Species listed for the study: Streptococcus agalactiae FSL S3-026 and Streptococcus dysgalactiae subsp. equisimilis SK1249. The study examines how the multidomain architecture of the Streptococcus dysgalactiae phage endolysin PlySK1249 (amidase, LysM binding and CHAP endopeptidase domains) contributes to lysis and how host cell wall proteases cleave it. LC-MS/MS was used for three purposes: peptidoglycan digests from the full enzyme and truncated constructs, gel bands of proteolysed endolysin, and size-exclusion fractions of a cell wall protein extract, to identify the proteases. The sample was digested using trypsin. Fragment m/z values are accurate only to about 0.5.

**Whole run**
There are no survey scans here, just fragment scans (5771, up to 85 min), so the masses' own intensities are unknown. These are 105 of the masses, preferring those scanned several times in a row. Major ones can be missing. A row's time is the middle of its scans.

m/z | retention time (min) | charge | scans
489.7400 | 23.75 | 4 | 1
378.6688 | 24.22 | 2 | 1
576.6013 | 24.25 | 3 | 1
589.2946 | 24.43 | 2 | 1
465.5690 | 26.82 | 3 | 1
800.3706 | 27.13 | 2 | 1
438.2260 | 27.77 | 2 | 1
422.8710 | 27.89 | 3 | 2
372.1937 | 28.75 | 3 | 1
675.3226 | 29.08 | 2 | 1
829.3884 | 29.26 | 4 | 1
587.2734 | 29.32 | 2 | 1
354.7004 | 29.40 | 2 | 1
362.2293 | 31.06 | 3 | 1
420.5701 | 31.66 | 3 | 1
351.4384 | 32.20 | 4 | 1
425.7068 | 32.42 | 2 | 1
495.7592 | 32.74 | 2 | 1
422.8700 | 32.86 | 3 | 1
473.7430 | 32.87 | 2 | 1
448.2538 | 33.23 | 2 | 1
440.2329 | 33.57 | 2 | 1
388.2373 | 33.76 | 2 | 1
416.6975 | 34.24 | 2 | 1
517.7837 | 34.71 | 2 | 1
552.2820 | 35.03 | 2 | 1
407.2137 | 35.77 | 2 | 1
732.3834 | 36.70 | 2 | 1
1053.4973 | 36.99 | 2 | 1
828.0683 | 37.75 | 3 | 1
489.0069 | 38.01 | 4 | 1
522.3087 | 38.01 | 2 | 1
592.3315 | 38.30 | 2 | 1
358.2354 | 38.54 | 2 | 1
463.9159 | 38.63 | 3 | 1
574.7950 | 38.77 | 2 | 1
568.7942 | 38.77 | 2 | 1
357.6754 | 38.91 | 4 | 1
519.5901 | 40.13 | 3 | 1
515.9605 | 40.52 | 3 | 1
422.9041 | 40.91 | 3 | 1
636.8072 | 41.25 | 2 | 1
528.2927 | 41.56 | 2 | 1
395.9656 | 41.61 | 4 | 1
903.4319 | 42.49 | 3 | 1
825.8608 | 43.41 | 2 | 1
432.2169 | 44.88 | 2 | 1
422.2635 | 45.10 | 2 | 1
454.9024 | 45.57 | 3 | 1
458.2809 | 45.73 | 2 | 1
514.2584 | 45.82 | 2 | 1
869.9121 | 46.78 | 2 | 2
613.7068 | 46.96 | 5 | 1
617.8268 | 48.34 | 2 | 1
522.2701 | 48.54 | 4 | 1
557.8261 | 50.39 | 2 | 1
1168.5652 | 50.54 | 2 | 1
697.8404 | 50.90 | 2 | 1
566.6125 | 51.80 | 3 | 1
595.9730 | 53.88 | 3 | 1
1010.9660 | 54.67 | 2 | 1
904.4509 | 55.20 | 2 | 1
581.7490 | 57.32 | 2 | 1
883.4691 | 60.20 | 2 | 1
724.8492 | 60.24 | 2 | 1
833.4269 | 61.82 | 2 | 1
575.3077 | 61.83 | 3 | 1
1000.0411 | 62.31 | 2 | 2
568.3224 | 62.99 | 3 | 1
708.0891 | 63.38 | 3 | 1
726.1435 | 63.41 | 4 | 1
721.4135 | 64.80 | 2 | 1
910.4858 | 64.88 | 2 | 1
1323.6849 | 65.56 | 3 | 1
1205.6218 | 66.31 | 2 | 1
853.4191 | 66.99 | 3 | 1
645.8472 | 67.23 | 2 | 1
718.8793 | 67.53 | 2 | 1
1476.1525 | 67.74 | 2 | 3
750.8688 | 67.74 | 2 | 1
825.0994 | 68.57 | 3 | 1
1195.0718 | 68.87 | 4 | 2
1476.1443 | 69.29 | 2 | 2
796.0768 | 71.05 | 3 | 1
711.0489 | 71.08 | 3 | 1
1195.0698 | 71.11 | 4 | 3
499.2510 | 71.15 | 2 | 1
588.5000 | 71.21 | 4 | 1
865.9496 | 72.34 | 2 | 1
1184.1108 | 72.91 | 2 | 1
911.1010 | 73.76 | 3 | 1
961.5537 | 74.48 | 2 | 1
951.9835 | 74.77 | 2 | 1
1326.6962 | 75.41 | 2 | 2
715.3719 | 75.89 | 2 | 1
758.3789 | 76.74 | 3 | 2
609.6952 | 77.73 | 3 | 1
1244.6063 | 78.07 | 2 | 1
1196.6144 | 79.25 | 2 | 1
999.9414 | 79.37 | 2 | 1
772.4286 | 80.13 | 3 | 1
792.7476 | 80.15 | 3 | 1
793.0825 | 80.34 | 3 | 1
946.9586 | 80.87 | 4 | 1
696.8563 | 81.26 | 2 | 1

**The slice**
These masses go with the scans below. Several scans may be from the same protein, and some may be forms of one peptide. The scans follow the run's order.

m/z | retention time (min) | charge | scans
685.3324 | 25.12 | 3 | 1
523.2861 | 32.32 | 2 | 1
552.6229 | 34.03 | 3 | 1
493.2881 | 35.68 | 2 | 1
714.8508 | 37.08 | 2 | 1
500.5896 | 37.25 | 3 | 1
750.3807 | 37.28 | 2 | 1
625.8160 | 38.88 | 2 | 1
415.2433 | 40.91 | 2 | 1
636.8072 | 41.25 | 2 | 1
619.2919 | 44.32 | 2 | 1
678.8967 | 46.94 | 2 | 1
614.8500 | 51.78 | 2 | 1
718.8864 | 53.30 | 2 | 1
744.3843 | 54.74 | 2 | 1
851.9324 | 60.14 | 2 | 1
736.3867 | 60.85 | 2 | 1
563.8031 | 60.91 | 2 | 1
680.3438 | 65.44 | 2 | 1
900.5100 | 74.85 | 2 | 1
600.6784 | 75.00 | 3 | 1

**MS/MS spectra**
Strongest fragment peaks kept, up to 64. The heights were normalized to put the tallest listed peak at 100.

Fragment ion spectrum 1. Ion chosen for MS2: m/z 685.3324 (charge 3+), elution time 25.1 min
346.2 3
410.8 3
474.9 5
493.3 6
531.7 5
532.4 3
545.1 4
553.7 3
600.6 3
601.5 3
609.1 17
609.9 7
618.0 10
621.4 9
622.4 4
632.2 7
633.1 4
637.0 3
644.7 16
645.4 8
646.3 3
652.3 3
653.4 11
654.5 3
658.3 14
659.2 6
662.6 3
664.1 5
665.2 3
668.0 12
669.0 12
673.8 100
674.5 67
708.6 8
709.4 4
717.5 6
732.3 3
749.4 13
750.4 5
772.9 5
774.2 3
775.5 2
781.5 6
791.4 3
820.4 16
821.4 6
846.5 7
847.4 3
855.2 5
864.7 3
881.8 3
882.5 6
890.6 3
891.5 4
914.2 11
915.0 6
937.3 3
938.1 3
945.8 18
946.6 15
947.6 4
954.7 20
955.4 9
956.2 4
Shortlist: not identified

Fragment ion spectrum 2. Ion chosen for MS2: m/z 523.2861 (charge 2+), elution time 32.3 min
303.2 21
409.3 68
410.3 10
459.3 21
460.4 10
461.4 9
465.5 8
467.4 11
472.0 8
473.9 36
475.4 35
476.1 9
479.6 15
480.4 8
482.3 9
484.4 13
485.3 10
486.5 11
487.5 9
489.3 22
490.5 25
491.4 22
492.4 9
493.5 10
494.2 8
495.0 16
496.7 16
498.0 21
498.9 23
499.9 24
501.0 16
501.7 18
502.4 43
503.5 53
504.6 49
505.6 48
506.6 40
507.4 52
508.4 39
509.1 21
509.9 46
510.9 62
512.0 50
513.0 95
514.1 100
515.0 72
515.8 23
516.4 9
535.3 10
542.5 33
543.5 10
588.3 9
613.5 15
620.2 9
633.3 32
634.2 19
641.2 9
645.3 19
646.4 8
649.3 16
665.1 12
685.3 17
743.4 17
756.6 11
Shortlist: none found

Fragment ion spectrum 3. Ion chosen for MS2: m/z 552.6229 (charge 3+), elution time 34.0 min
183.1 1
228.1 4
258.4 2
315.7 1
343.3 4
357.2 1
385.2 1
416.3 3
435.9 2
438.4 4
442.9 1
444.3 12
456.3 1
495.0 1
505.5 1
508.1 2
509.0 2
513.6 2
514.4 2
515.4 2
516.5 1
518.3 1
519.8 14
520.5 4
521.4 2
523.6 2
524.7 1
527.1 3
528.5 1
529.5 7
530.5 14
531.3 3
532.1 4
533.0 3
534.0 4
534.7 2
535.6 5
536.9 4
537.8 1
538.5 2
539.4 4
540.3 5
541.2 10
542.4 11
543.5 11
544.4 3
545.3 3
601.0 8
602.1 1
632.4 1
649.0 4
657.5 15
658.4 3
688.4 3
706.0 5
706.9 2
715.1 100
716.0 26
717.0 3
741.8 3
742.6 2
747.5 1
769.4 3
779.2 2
Shortlist:
#1 VKDLTPDQEDAIRR - fairly confident
Protein: Small ribosomal subunit protein uS13 (rpsM, P66390)
Fragment assignments: b2 (228.1); b3 (343.3); y3 (444.3); y4 (515.4); y13+++ (519.8); b5-H2O (539.4); b5-NH3 (540.3); y9-H2O++ (541.2); y10++ (601.0); y11++ (657.5); y12++ (715.1); b7 (769.4)

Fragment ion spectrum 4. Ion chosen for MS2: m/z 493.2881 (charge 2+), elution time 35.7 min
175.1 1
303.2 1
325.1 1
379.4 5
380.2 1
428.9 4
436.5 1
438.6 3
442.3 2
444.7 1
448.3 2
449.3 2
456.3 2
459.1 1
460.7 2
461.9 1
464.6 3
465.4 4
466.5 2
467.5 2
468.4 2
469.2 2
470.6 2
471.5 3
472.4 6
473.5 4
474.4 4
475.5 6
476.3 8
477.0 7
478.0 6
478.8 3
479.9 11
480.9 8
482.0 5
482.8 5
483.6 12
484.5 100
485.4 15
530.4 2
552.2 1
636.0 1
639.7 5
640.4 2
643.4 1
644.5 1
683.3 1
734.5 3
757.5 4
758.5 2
Shortlist:
#1 EVNLNIKR - leaning
Protein: Small ribosomal subunit protein uS13 (rpsM, P66390), if the peptide is right
Fragment assignments: y6++ (379.4); y7++ (428.9); precursor-H2O++ (484.5); y4 (530.4); y6 (757.5); y6 iso1 (758.5)

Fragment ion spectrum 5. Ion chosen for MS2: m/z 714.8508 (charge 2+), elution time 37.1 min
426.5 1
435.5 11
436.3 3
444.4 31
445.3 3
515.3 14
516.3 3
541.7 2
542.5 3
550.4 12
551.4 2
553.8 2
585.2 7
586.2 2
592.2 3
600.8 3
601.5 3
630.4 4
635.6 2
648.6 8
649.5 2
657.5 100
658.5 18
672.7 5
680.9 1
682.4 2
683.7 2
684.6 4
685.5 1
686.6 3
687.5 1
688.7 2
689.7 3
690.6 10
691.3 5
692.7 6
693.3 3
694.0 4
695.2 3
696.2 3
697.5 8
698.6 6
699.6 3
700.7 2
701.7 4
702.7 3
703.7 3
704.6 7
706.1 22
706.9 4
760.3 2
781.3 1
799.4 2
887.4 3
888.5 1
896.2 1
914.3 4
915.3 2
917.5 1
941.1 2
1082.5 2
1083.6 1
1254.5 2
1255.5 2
Relative to scan 3, the neutral mass is about 227.16 Da lighter. Shared peaks include that scan's y3, y4, y10++ and y11++.
Shortlist:
#1 DLTPDQEDAIRR - fairly confident
Protein: Small ribosomal subunit protein uS13 (rpsM, P66390)
Fragment assignments: y7-H2O++ (435.5); y3 (444.4); y3 iso1 (445.3); y4 (515.3); y4 iso1 (516.3); y9++ (550.4); y10++ (600.8); y5 (630.4); y11-H2O++ (648.6); y11++ (657.5); precursor-H2O++ (706.1); b7 (799.4); y7 (887.4); y7 iso1 (888.5); b8 (914.3); b8 iso1 (915.3); y9-NH3 (1082.5); y9-NH3 iso1 (1083.6); b11 (1254.5); b11 iso1 (1255.5)

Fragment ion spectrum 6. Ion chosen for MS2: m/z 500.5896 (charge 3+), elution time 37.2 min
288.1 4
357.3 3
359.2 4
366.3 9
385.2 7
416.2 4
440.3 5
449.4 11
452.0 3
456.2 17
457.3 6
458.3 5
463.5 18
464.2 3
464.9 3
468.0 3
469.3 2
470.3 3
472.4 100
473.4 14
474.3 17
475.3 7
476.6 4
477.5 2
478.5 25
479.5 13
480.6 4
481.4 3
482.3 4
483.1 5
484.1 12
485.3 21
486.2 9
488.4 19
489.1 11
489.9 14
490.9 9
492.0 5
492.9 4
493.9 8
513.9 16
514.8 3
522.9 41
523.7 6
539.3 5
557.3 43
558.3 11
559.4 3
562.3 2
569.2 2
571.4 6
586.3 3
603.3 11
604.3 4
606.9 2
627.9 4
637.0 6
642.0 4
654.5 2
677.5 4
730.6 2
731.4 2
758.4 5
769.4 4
Relative to scan 3, this peptide measures about 156.10 Da lighter. Recurring here: that scan's b7. Moved by the same mass, divided by the ion's charge: scan 3's y3 to 288.1 (y2 here), y4 to 359.2 (y3 here), y10++ to 522.9 (y9++ here).
Shortlist:
#1 VKDLTPDQEDAIR - fairly confident
Protein: Small ribosomal subunit protein uS13 (rpsM, P66390)
Fragment assignments: y2 (288.1); y3 (359.2); y6++ (366.3); b8++ (449.4); b4 (456.2); y8++ (472.4); y4 (474.3); y4 iso1 (475.3); b9++ or y9-H2O++ (513.9); y9++ (522.9); b5 (557.3); b5 iso1 (558.3); y5 (603.3); y5 iso1 (604.3); y6 (731.4); b7 (769.4)

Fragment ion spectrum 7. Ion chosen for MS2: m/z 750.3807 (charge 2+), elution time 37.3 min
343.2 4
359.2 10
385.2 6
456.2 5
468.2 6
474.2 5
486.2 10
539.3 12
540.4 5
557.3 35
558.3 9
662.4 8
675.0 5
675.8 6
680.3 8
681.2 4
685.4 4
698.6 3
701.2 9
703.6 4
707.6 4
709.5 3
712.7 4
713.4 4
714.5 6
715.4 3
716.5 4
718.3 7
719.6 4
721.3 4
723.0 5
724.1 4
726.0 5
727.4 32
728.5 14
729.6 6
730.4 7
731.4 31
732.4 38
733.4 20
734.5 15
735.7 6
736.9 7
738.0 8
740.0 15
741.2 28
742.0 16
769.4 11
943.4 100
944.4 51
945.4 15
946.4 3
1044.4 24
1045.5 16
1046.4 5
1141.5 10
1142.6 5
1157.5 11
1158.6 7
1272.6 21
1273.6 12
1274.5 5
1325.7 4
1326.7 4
Same neutral mass as scan 6, in a different charge state and at about the same time. Shared peaks include that scan's b5, b7, y3, y4 and y6.
Shortlist:
#1 VKDLTPDQEDAIR - fairly confident
Protein: Small ribosomal subunit protein uS13 (rpsM, P66390)
Fragment assignments: b3 (343.2); y3 (359.2); y4 (474.2); b5-H2O (539.3); b5 (557.3); b5 iso1 (558.3); y12++ (701.2); y6-H2O (713.4); y6 (731.4); precursor-H2O++ (741.2); b7 (769.4); y8 (943.4); y8 iso1 (944.4); y9 (1044.4); y9 iso1 (1045.5); b10 (1141.5); b10 iso1 (1142.6); y10 (1157.5); y10 iso1 (1158.6); y11 (1272.6); y11 iso1 (1273.6); b12 (1325.7); b12 iso1 (1326.7)

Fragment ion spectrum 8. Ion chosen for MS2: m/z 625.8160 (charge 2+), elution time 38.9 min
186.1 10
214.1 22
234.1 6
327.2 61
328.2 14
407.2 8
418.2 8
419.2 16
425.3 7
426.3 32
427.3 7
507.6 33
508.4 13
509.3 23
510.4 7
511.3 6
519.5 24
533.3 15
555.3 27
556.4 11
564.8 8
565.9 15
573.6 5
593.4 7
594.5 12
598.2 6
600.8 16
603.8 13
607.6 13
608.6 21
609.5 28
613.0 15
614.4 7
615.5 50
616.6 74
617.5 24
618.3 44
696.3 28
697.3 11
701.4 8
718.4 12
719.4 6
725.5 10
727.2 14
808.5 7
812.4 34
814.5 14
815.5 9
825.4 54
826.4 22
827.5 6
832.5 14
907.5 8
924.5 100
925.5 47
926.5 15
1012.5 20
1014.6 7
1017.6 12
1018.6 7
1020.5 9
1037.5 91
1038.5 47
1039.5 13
Shortlist:
#1 NVIVEYNGQSK - fairly confident
Protein: Peptidase (WA04_05360, A0A837L028)
Fragment assignments: a2 (186.1); b2 (214.1); y2 (234.1); b3 (327.2); y4 (419.2); b4 (426.3); b4 iso1 (427.3); y9++ (519.5); y5 (533.3); b5 (555.3); b5 iso1 (556.4); precursor-H2O++ (616.6); y6 (696.3); y6 iso1 (697.3); b6-NH3 (701.4); b6 (718.4); b6 iso1 (719.4); b7-H2O (814.5); b7-H2O iso1 (815.5); y7 (825.4); y7 iso1 (826.4); b7 (832.5); y8 (924.5); y8 iso1 (925.5); b9 (1017.6); b9 iso1 (1018.6); y9-NH3 (1020.5); y9 (1037.5); y9 iso1 (1038.5)

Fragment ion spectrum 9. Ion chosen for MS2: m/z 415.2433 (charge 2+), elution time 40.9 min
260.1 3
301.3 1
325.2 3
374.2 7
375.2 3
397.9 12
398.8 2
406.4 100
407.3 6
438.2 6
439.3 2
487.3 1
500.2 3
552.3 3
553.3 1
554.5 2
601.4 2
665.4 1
Shortlist:
#1 EVNLNIK - confident
Protein: Small ribosomal subunit protein uS13 (rpsM, P66390)
Fragment assignments: y2 (260.1); b3-H2O (325.2); y3 (374.2); precursor-H2O++ (406.4); b4-H2O (438.2); b5-H2O (552.3); y5 (601.4); b6-H2O (665.4)

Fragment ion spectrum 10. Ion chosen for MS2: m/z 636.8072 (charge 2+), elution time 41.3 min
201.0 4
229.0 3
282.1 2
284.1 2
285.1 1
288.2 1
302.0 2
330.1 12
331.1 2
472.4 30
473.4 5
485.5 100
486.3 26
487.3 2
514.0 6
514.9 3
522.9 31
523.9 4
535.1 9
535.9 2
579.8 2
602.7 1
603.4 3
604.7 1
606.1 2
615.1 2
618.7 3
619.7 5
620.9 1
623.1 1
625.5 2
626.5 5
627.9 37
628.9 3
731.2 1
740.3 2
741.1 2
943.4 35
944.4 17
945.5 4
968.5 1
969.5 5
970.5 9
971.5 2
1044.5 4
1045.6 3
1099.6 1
Against scan 5, the neutral mass is about 156.09 Da lighter. Moved by the same mass, divided by the ion's charge: scan 5's y3 to 288.2 (y2 here), y9++ to 472.4 (y8++ here), y10++ to 522.9 (y9++ here).
Shortlist:
#1 DLTPDQEDAIR - confident
Protein: Small ribosomal subunit protein uS13 (rpsM, P66390)
Fragment assignments: a2 (201.0); b2 (229.0); y2 (288.2); b3 (330.1); y8++ (472.4); y9++ (522.9); y5 (603.4); precursor-H2O++ (627.9); y8 (943.4); y8 iso1 (944.4); y9 (1044.5); y9 iso1 (1045.6)

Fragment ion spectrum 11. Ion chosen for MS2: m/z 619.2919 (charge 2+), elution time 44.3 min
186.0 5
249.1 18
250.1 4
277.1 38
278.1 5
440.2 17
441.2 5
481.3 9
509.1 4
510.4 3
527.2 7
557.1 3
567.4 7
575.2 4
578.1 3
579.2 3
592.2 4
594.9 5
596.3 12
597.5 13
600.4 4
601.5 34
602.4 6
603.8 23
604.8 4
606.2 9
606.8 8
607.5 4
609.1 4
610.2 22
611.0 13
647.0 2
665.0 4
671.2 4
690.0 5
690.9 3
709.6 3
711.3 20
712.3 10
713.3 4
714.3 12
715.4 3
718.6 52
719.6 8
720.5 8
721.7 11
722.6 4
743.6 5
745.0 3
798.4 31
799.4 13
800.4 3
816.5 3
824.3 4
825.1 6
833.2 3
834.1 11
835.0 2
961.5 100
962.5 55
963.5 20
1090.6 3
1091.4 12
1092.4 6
Shortlist:
#1 FEYSSGGSYIK - confident
Protein: Peptidase (WA04_05360, A0A837L028)
Fragment assignments: a2 (249.1); b2 (277.1); b3 (440.2); b3 iso1 (441.2); y9++ (481.3); b4-H2O (509.1); b4 (527.2); y5 (567.4); b5-H2O (596.3); precursor-H2O++ (610.2); b6 (671.2); y7 (711.3); y7 iso1 (712.3); y8 (798.4); y8 iso1 (799.4); y9 (961.5); y9 iso1 (962.5); y10 (1090.6); b10 (1091.4); b10 iso1 (1092.4)

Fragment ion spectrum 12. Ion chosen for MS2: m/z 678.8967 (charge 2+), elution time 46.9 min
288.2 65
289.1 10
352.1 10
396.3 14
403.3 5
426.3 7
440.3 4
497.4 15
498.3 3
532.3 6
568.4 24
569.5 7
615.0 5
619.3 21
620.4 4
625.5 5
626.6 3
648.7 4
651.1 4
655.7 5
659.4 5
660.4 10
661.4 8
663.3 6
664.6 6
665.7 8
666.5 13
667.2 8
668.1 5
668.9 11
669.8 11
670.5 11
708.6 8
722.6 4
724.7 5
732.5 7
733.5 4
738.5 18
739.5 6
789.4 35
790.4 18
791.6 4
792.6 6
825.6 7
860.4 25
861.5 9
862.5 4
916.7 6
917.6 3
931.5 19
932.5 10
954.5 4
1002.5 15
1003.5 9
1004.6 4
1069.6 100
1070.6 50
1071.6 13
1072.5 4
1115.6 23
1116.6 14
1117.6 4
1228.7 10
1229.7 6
Shortlist:
#1 KILAAAGISEDIR - confident
Protein: Small ribosomal subunit protein uS13 (rpsM, P66390)
Fragment assignments: y2 (288.2); y3 (403.3); b4 (426.3); b5 (497.4); b5 iso1 (498.3); y4 (532.3); b6 (568.4); b6 iso1 (569.5); y12++ (615.0); y5 (619.3); y5 iso1 (620.4); b7 (625.5); y6 (732.5); y6 iso1 (733.5); b8 (738.5); b8 iso1 (739.5); y7 (789.4); y7 iso1 (790.4); b9 (825.6); y8 (860.4); y8 iso1 (861.5); y9 (931.5); y9 iso1 (932.5); b10 (954.5); y10 (1002.5); y10 iso1 (1003.5); b11 (1069.6); b11 iso1 (1070.6); y11 (1115.6); y11 iso1 (1116.6); y12 (1228.7); y12 iso1 (1229.7)

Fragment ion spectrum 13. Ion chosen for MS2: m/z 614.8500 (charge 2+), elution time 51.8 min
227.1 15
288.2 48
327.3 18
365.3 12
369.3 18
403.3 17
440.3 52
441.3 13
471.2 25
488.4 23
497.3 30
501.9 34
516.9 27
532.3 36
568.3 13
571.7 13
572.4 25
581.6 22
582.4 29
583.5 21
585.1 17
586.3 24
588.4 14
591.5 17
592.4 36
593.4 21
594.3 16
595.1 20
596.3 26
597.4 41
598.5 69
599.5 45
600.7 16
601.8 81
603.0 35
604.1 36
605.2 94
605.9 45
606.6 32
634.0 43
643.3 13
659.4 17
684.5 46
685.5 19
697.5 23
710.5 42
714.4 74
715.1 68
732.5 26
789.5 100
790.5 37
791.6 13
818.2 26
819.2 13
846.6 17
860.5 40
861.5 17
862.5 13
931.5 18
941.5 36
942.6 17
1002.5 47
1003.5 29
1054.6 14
Against scan 12, the neutral mass is about 128.09 Da lighter. Shared peaks include that scan's y2, y3, y4, y6, y7, y8, y9 and y10. Moved by the same mass: that scan's b5 to 369.3 (b4 here), b6 to 440.3 (b5 here), b7 to 497.3 (b6 here), b9 to 697.5 (b8 here), b11 to 941.5 (b10 here).
Shortlist:
#1 ILAAAGISEDIR - confident
Protein: Small ribosomal subunit protein uS13 (rpsM, P66390)
Fragment assignments: b2 (227.1); y2 (288.2); b4 (369.3); y3 (403.3); b5 (440.3); b5 iso1 (441.3); b6 (497.3); y10++ (501.9); y4 (532.3); a7 (582.4); b7-H2O (592.4); precursor-H2O++ (605.9); b8 (697.5); y6 (732.5); y7 (789.5); y7 iso1 (790.5); y8 (860.5); y8 iso1 (861.5); y9 (931.5); b10 (941.5); b10 iso1 (942.6); y10 (1002.5); y10 iso1 (1003.5); b11 (1054.6)

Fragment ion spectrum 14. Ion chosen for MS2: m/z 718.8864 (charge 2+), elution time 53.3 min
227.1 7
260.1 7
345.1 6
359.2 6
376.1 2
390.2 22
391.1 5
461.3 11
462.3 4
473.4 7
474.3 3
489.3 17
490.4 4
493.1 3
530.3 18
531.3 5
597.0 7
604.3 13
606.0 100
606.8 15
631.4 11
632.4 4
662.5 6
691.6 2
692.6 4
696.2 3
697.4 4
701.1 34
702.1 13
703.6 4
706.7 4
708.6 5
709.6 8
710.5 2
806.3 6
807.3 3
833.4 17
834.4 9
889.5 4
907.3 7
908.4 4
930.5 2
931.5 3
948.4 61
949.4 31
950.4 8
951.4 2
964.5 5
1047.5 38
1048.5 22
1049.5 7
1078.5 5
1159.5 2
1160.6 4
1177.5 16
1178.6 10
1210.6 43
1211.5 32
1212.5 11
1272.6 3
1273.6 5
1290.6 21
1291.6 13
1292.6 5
Shortlist:
#1 LLYVDDSTGNVIK - confident
Protein: Peptidase (WA04_05360, A0A837L028)
Fragment assignments: b2 (227.1); y2 (260.1); y3 (359.2); b3 (390.2); b3 iso1 (391.1); a4 (461.3); y4 (473.4); y4 iso1 (474.3); b4 (489.3); b4 iso1 (490.4); y5 (530.3); y5 iso1 (531.3); b5 (604.3); y11++ (606.0); y6 (631.4); y6 iso1 (632.4); b7 (806.3); b7 iso1 (807.3); y8 (833.4); y8 iso1 (834.4); b8-H2O (889.5); b8 (907.3); b8 iso1 (908.4); y9-H2O (930.5); y9-NH3 (931.5); y9 (948.4); y9 iso1 (949.4); b9 (964.5); y10 (1047.5); y10 iso1 (1048.5); b10 (1078.5); b11-H2O (1159.5); b11-NH3 (1160.6); b11 (1177.5); b11 iso1 (1178.6); y11 (1210.6); y11 iso1 (1211.5); b12-H2O (1272.6); b12-NH3 (1273.6); b12 (1290.6); b12 iso1 (1291.6)

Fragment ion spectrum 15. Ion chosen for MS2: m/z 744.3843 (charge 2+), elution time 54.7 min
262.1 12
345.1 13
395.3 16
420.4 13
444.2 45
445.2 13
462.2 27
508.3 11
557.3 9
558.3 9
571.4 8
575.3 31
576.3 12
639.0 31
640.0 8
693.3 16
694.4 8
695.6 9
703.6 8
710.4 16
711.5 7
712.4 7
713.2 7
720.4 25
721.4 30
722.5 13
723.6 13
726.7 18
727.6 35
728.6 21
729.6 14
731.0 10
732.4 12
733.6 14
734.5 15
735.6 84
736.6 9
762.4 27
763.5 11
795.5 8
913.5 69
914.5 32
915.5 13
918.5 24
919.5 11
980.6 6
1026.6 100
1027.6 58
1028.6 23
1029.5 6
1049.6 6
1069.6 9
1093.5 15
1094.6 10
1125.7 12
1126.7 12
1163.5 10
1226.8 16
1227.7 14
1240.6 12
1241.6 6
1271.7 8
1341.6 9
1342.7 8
Shortlist:
#1 NM[Oxidation]TVIYGGQIFTK - confident
Protein: Peptidase (WA04_05360, A0A837L028)
Fragment assignments: b2 (262.1); b3-H2O (345.1); y3 (395.3); b4-H2O (444.2); b4 (462.2); y4 (508.3); b5-H2O (557.3); b5 (575.3); b5 iso1 (576.3); y6 (693.3); y6 iso1 (694.4); b6-H2O (720.4); b6-NH3 (721.4); b6-NH3 iso1 (722.5); y7-H2O (732.4); precursor-H2O++ (735.6); b7 (795.5); y8 (913.5); y8 iso1 (914.5); b9 (980.6); y9 (1026.6); y9 iso1 (1027.6); b10 (1093.5); b10 iso1 (1094.6); y10 (1125.7); y11 (1226.8); y11 iso1 (1227.7); b11 (1240.6); b11 iso1 (1241.6); b12 (1341.6); b12 iso1 (1342.7)

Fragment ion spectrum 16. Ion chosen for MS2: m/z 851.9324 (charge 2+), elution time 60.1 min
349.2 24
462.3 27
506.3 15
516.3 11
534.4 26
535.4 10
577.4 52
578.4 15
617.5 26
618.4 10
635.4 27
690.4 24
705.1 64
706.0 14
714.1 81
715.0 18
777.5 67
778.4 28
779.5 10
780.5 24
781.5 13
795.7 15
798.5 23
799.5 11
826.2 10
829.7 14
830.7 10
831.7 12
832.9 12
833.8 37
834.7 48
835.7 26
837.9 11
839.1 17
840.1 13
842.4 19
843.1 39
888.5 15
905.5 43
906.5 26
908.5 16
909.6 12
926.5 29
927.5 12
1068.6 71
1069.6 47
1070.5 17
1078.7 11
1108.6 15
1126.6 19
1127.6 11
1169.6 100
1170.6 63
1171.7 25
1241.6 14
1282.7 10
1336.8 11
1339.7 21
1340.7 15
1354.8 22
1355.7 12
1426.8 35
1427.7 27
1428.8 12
Shortlist:
#1 LYSGLTYQSLDLSDK - confident
Protein: Peptidase (WA04_05360, A0A837L028)
Fragment assignments: y3 (349.2); y4 (462.3); a5 (506.3); b5-H2O (516.3); b5 (534.4); b5 iso1 (535.4); y5 (577.4); y5 iso1 (578.4); b6-H2O (617.5); b6-H2O iso1 (618.4); b6 (635.4); y6 (690.4); y13++ (714.1); y7 (777.5); y7 iso1 (778.4); b7-H2O (780.5); b7-H2O iso1 (781.5); y14++ (795.7); b7 (798.5); b7 iso1 (799.5); precursor-H2O++ (843.1); y8-NH3 (888.5); y8 (905.5); y8 iso1 (906.5); b8-H2O (908.5); b8 (926.5); b8 iso1 (927.5); y9 (1068.6); y9 iso1 (1069.6); b10-H2O (1108.6); b10 (1126.6); b10 iso1 (1127.6); y10 (1169.6); y10 iso1 (1170.6); b11 (1241.6); y11 (1282.7); b12-H2O (1336.8); y12 (1339.7); y12 iso1 (1340.7); b12 (1354.8); b12 iso1 (1355.7); y13 (1426.8); y13 iso1 (1427.7)

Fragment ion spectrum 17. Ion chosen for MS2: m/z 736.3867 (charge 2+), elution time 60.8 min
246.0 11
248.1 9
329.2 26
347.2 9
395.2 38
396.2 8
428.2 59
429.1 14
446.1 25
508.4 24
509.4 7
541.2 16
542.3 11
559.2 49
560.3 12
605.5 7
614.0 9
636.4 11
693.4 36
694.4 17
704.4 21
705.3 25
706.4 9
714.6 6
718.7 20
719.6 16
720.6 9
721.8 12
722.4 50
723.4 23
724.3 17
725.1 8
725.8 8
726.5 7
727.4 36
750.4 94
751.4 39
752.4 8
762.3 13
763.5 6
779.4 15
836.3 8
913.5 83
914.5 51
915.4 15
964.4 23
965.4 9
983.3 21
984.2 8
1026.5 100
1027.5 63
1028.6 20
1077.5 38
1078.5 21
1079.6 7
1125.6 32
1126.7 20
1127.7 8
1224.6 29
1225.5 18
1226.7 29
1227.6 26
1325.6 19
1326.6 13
Compared with scan 15, the neutral mass is about 16.00 Da lighter. The peaks in common include scan 15's y3, y4, y6, y8, y9, y10 and y11. Moved by the same mass: scan 15's b2 to 246.0, b4 to 446.1, b5 to 559.2, b7 to 779.4, b9 to 964.4.
Shortlist:
#1 NMTVIYGGQIFTK - confident
Protein: Peptidase (WA04_05360, A0A837L028)
Fragment assignments: b2 (246.0); y2 (248.1); b3-H2O (329.2); b3 or y6++ (347.2); y3 (395.2); y3 iso1 (396.2); b4-H2O (428.2); b4 (446.1); y4 (508.4); y4 iso1 (509.4); b5-H2O (541.2); b5 (559.2); b5 iso1 (560.3); y11++ (614.0); y5 (636.4); y6 (693.4); y6 iso1 (694.4); b6-H2O (704.4); b6-NH3 (705.3); b6-NH3 iso1 (706.4); b6 (722.4); b6 iso1 (723.4); precursor-H2O++ (727.4); y7 (750.4); y7 iso1 (751.4); b7-NH3 (762.3); b7-NH3 iso1 (763.5); b7 (779.4); b8 (836.3); y8 (913.5); y8 iso1 (914.5); b9 (964.4); b9 iso1 (965.4); y9 (1026.5); y9 iso1 (1027.5); b10 (1077.5); b10 iso1 (1078.5); y10 (1125.6); y10 iso1 (1126.7); b11 (1224.6); b11 iso1 (1225.5); y11 (1226.7); y11 iso1 (1227.6); b12 (1325.6); b12 iso1 (1326.6)

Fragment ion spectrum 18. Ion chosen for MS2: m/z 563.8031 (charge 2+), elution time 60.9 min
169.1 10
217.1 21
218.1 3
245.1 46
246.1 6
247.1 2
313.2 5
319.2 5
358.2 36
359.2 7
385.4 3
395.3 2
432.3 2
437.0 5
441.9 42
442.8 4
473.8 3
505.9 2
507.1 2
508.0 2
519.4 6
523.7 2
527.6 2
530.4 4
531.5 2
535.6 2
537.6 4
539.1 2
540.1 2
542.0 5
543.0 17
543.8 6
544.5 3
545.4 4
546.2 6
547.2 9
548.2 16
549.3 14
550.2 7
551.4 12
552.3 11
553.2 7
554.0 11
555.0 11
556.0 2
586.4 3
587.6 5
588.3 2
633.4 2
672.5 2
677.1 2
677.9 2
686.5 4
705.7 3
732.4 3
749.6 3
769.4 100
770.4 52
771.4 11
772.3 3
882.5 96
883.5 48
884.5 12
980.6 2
Shortlist:
#1 LMLPNYTFK - confident
Protein: Peptidase (WA04_05360, A0A837L028)
Fragment assignments: a2 (217.1); b2 (245.1); b3 (358.2); b3 iso1 (359.2); y6++ (385.4); y3 (395.3); y7++ (441.9); b5-H2O (551.4); precursor-H2O++ (555.0); b6 (732.4); y6 (769.4); y6 iso1 (770.4); y7 (882.5); y7 iso1 (883.5); b8 (980.6)

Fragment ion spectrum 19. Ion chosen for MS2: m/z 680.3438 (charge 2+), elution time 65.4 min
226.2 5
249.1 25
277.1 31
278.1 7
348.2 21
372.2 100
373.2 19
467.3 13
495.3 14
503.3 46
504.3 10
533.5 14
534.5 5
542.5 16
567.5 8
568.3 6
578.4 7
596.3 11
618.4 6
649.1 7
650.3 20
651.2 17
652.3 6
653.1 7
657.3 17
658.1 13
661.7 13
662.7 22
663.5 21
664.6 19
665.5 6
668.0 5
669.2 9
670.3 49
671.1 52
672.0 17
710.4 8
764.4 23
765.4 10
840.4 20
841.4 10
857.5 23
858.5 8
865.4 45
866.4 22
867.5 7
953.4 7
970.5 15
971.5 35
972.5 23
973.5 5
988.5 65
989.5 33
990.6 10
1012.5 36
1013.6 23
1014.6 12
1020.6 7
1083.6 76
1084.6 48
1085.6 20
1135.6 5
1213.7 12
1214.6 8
Shortlist: no confident match

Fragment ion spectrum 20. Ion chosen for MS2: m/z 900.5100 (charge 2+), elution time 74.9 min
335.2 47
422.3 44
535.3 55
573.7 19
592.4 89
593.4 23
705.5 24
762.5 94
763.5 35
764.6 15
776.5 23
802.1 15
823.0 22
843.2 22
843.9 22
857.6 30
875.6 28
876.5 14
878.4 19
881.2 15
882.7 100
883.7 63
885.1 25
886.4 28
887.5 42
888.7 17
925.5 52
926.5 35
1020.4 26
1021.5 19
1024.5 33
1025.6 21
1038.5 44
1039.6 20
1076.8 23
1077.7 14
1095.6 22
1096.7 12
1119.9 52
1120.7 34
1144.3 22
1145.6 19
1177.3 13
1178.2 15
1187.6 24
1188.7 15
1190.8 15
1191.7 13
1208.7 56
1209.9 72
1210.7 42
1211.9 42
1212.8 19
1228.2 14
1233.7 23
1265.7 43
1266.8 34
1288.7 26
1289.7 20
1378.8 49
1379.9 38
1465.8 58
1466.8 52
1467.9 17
Shortlist:
#1 VVISLTYVYGIGLSTSK - confident
Protein: Small ribosomal subunit protein uS13 (rpsM, P66390)
Fragment assignments: y3 (335.2); y4 (422.3); y5 (535.3); y6 (592.4); y6 iso1 (593.4); y7 (705.5); y8 (762.5); y8 iso1 (763.5); b7 (776.5); b8 (875.6); b8 iso1 (876.5); y9 (925.5); y9 iso1 (926.5); y10 (1024.5); y10 iso1 (1025.6); b9 (1038.5); b9 iso1 (1039.6); b10 (1095.6); b10 iso1 (1096.7); y11 (1187.6); y11 iso1 (1188.7); b11-H2O (1190.8); b11-H2O iso1 (1191.7); b11 (1208.7); b12 (1265.7); b12 iso1 (1266.8); y12 (1288.7); y12 iso1 (1289.7); b13 (1378.8); b13 iso1 (1379.9); b14 (1465.8); b14 iso1 (1466.8)

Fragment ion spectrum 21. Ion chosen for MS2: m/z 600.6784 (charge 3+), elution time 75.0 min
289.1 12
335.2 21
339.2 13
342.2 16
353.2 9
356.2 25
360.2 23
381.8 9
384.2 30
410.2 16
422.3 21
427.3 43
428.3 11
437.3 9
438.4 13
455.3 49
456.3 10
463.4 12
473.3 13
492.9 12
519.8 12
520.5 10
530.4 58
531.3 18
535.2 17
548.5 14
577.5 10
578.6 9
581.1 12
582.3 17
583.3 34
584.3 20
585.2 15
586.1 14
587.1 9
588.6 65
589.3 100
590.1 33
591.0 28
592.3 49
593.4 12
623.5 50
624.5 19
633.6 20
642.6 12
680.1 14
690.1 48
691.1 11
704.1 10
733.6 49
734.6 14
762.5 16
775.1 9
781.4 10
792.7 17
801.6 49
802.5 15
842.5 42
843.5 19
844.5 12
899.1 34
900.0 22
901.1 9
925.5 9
The same neutral mass as scan 20, at another charge and at about the same time. Shared peaks include scan 20's y3, y4, y5, y6, y8 and y9.
Shortlist:
#1 VVISLTYVYGIGLSTSK - confident
Protein: Small ribosomal subunit protein uS13 (rpsM, P66390)
Fragment assignments: y3 (335.2); y8++ (381.8); y4 (422.3); b8++ (438.4); y9++ (463.4); b9++ (519.8); y5 (535.2); b10++ (548.5); y6 (592.3); y6 iso1 (593.4); b12++ (633.6); b13++ (690.1); b14++ (733.6); y8 (762.5); y15++ (801.6); y9 (925.5)

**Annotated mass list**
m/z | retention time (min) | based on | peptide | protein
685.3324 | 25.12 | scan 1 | no label | -
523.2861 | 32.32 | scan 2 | no label | -
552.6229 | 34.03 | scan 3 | VKDLTPDQEDAIRR | rpsM
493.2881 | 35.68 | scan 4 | EVNLNIKR (uncertain) | rpsM, if the peptide is right
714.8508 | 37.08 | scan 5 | DLTPDQEDAIRR | rpsM
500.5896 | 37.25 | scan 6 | VKDLTPDQEDAIR | rpsM
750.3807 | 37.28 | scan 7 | VKDLTPDQEDAIR | rpsM
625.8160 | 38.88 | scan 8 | NVIVEYNGQSK | Peptidase (A0A837L028)
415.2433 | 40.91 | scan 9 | EVNLNIK | rpsM
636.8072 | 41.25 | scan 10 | DLTPDQEDAIR | rpsM
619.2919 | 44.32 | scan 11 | FEYSSGGSYIK | Peptidase (A0A837L028)
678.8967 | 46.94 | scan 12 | KILAAAGISEDIR | rpsM
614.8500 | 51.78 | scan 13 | ILAAAGISEDIR | rpsM
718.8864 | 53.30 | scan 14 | LLYVDDSTGNVIK | Peptidase (A0A837L028)
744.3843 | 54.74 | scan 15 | NM[Oxidation]TVIYGGQIFTK | Peptidase (A0A837L028)
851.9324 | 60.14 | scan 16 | LYSGLTYQSLDLSDK | Peptidase (A0A837L028)
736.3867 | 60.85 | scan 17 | NMTVIYGGQIFTK | Peptidase (A0A837L028)
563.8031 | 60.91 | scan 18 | LMLPNYTFK | Peptidase (A0A837L028)
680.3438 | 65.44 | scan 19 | no label | -
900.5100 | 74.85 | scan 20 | VVISLTYVYGIGLSTSK | rpsM
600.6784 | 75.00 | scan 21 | VVISLTYVYGIGLSTSK | rpsM

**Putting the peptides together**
- Scans 3, 5, 6, 7, 9, 10, 12, 13, 20 and 21: 8 peptides of Small ribosomal subunit protein uS13 (rpsM, P66390). These scans cover residues 15-58 and 72-78 of its 121 residues. Scan 4 may belong here too.
- Scans 8, 11, 14, 15, 16, 17 and 18: 6 peptides of Peptidase (WA04_05360, A0A837L028). These scans cover residues 397-420, 464-487 and 490-513 of its 737 residues.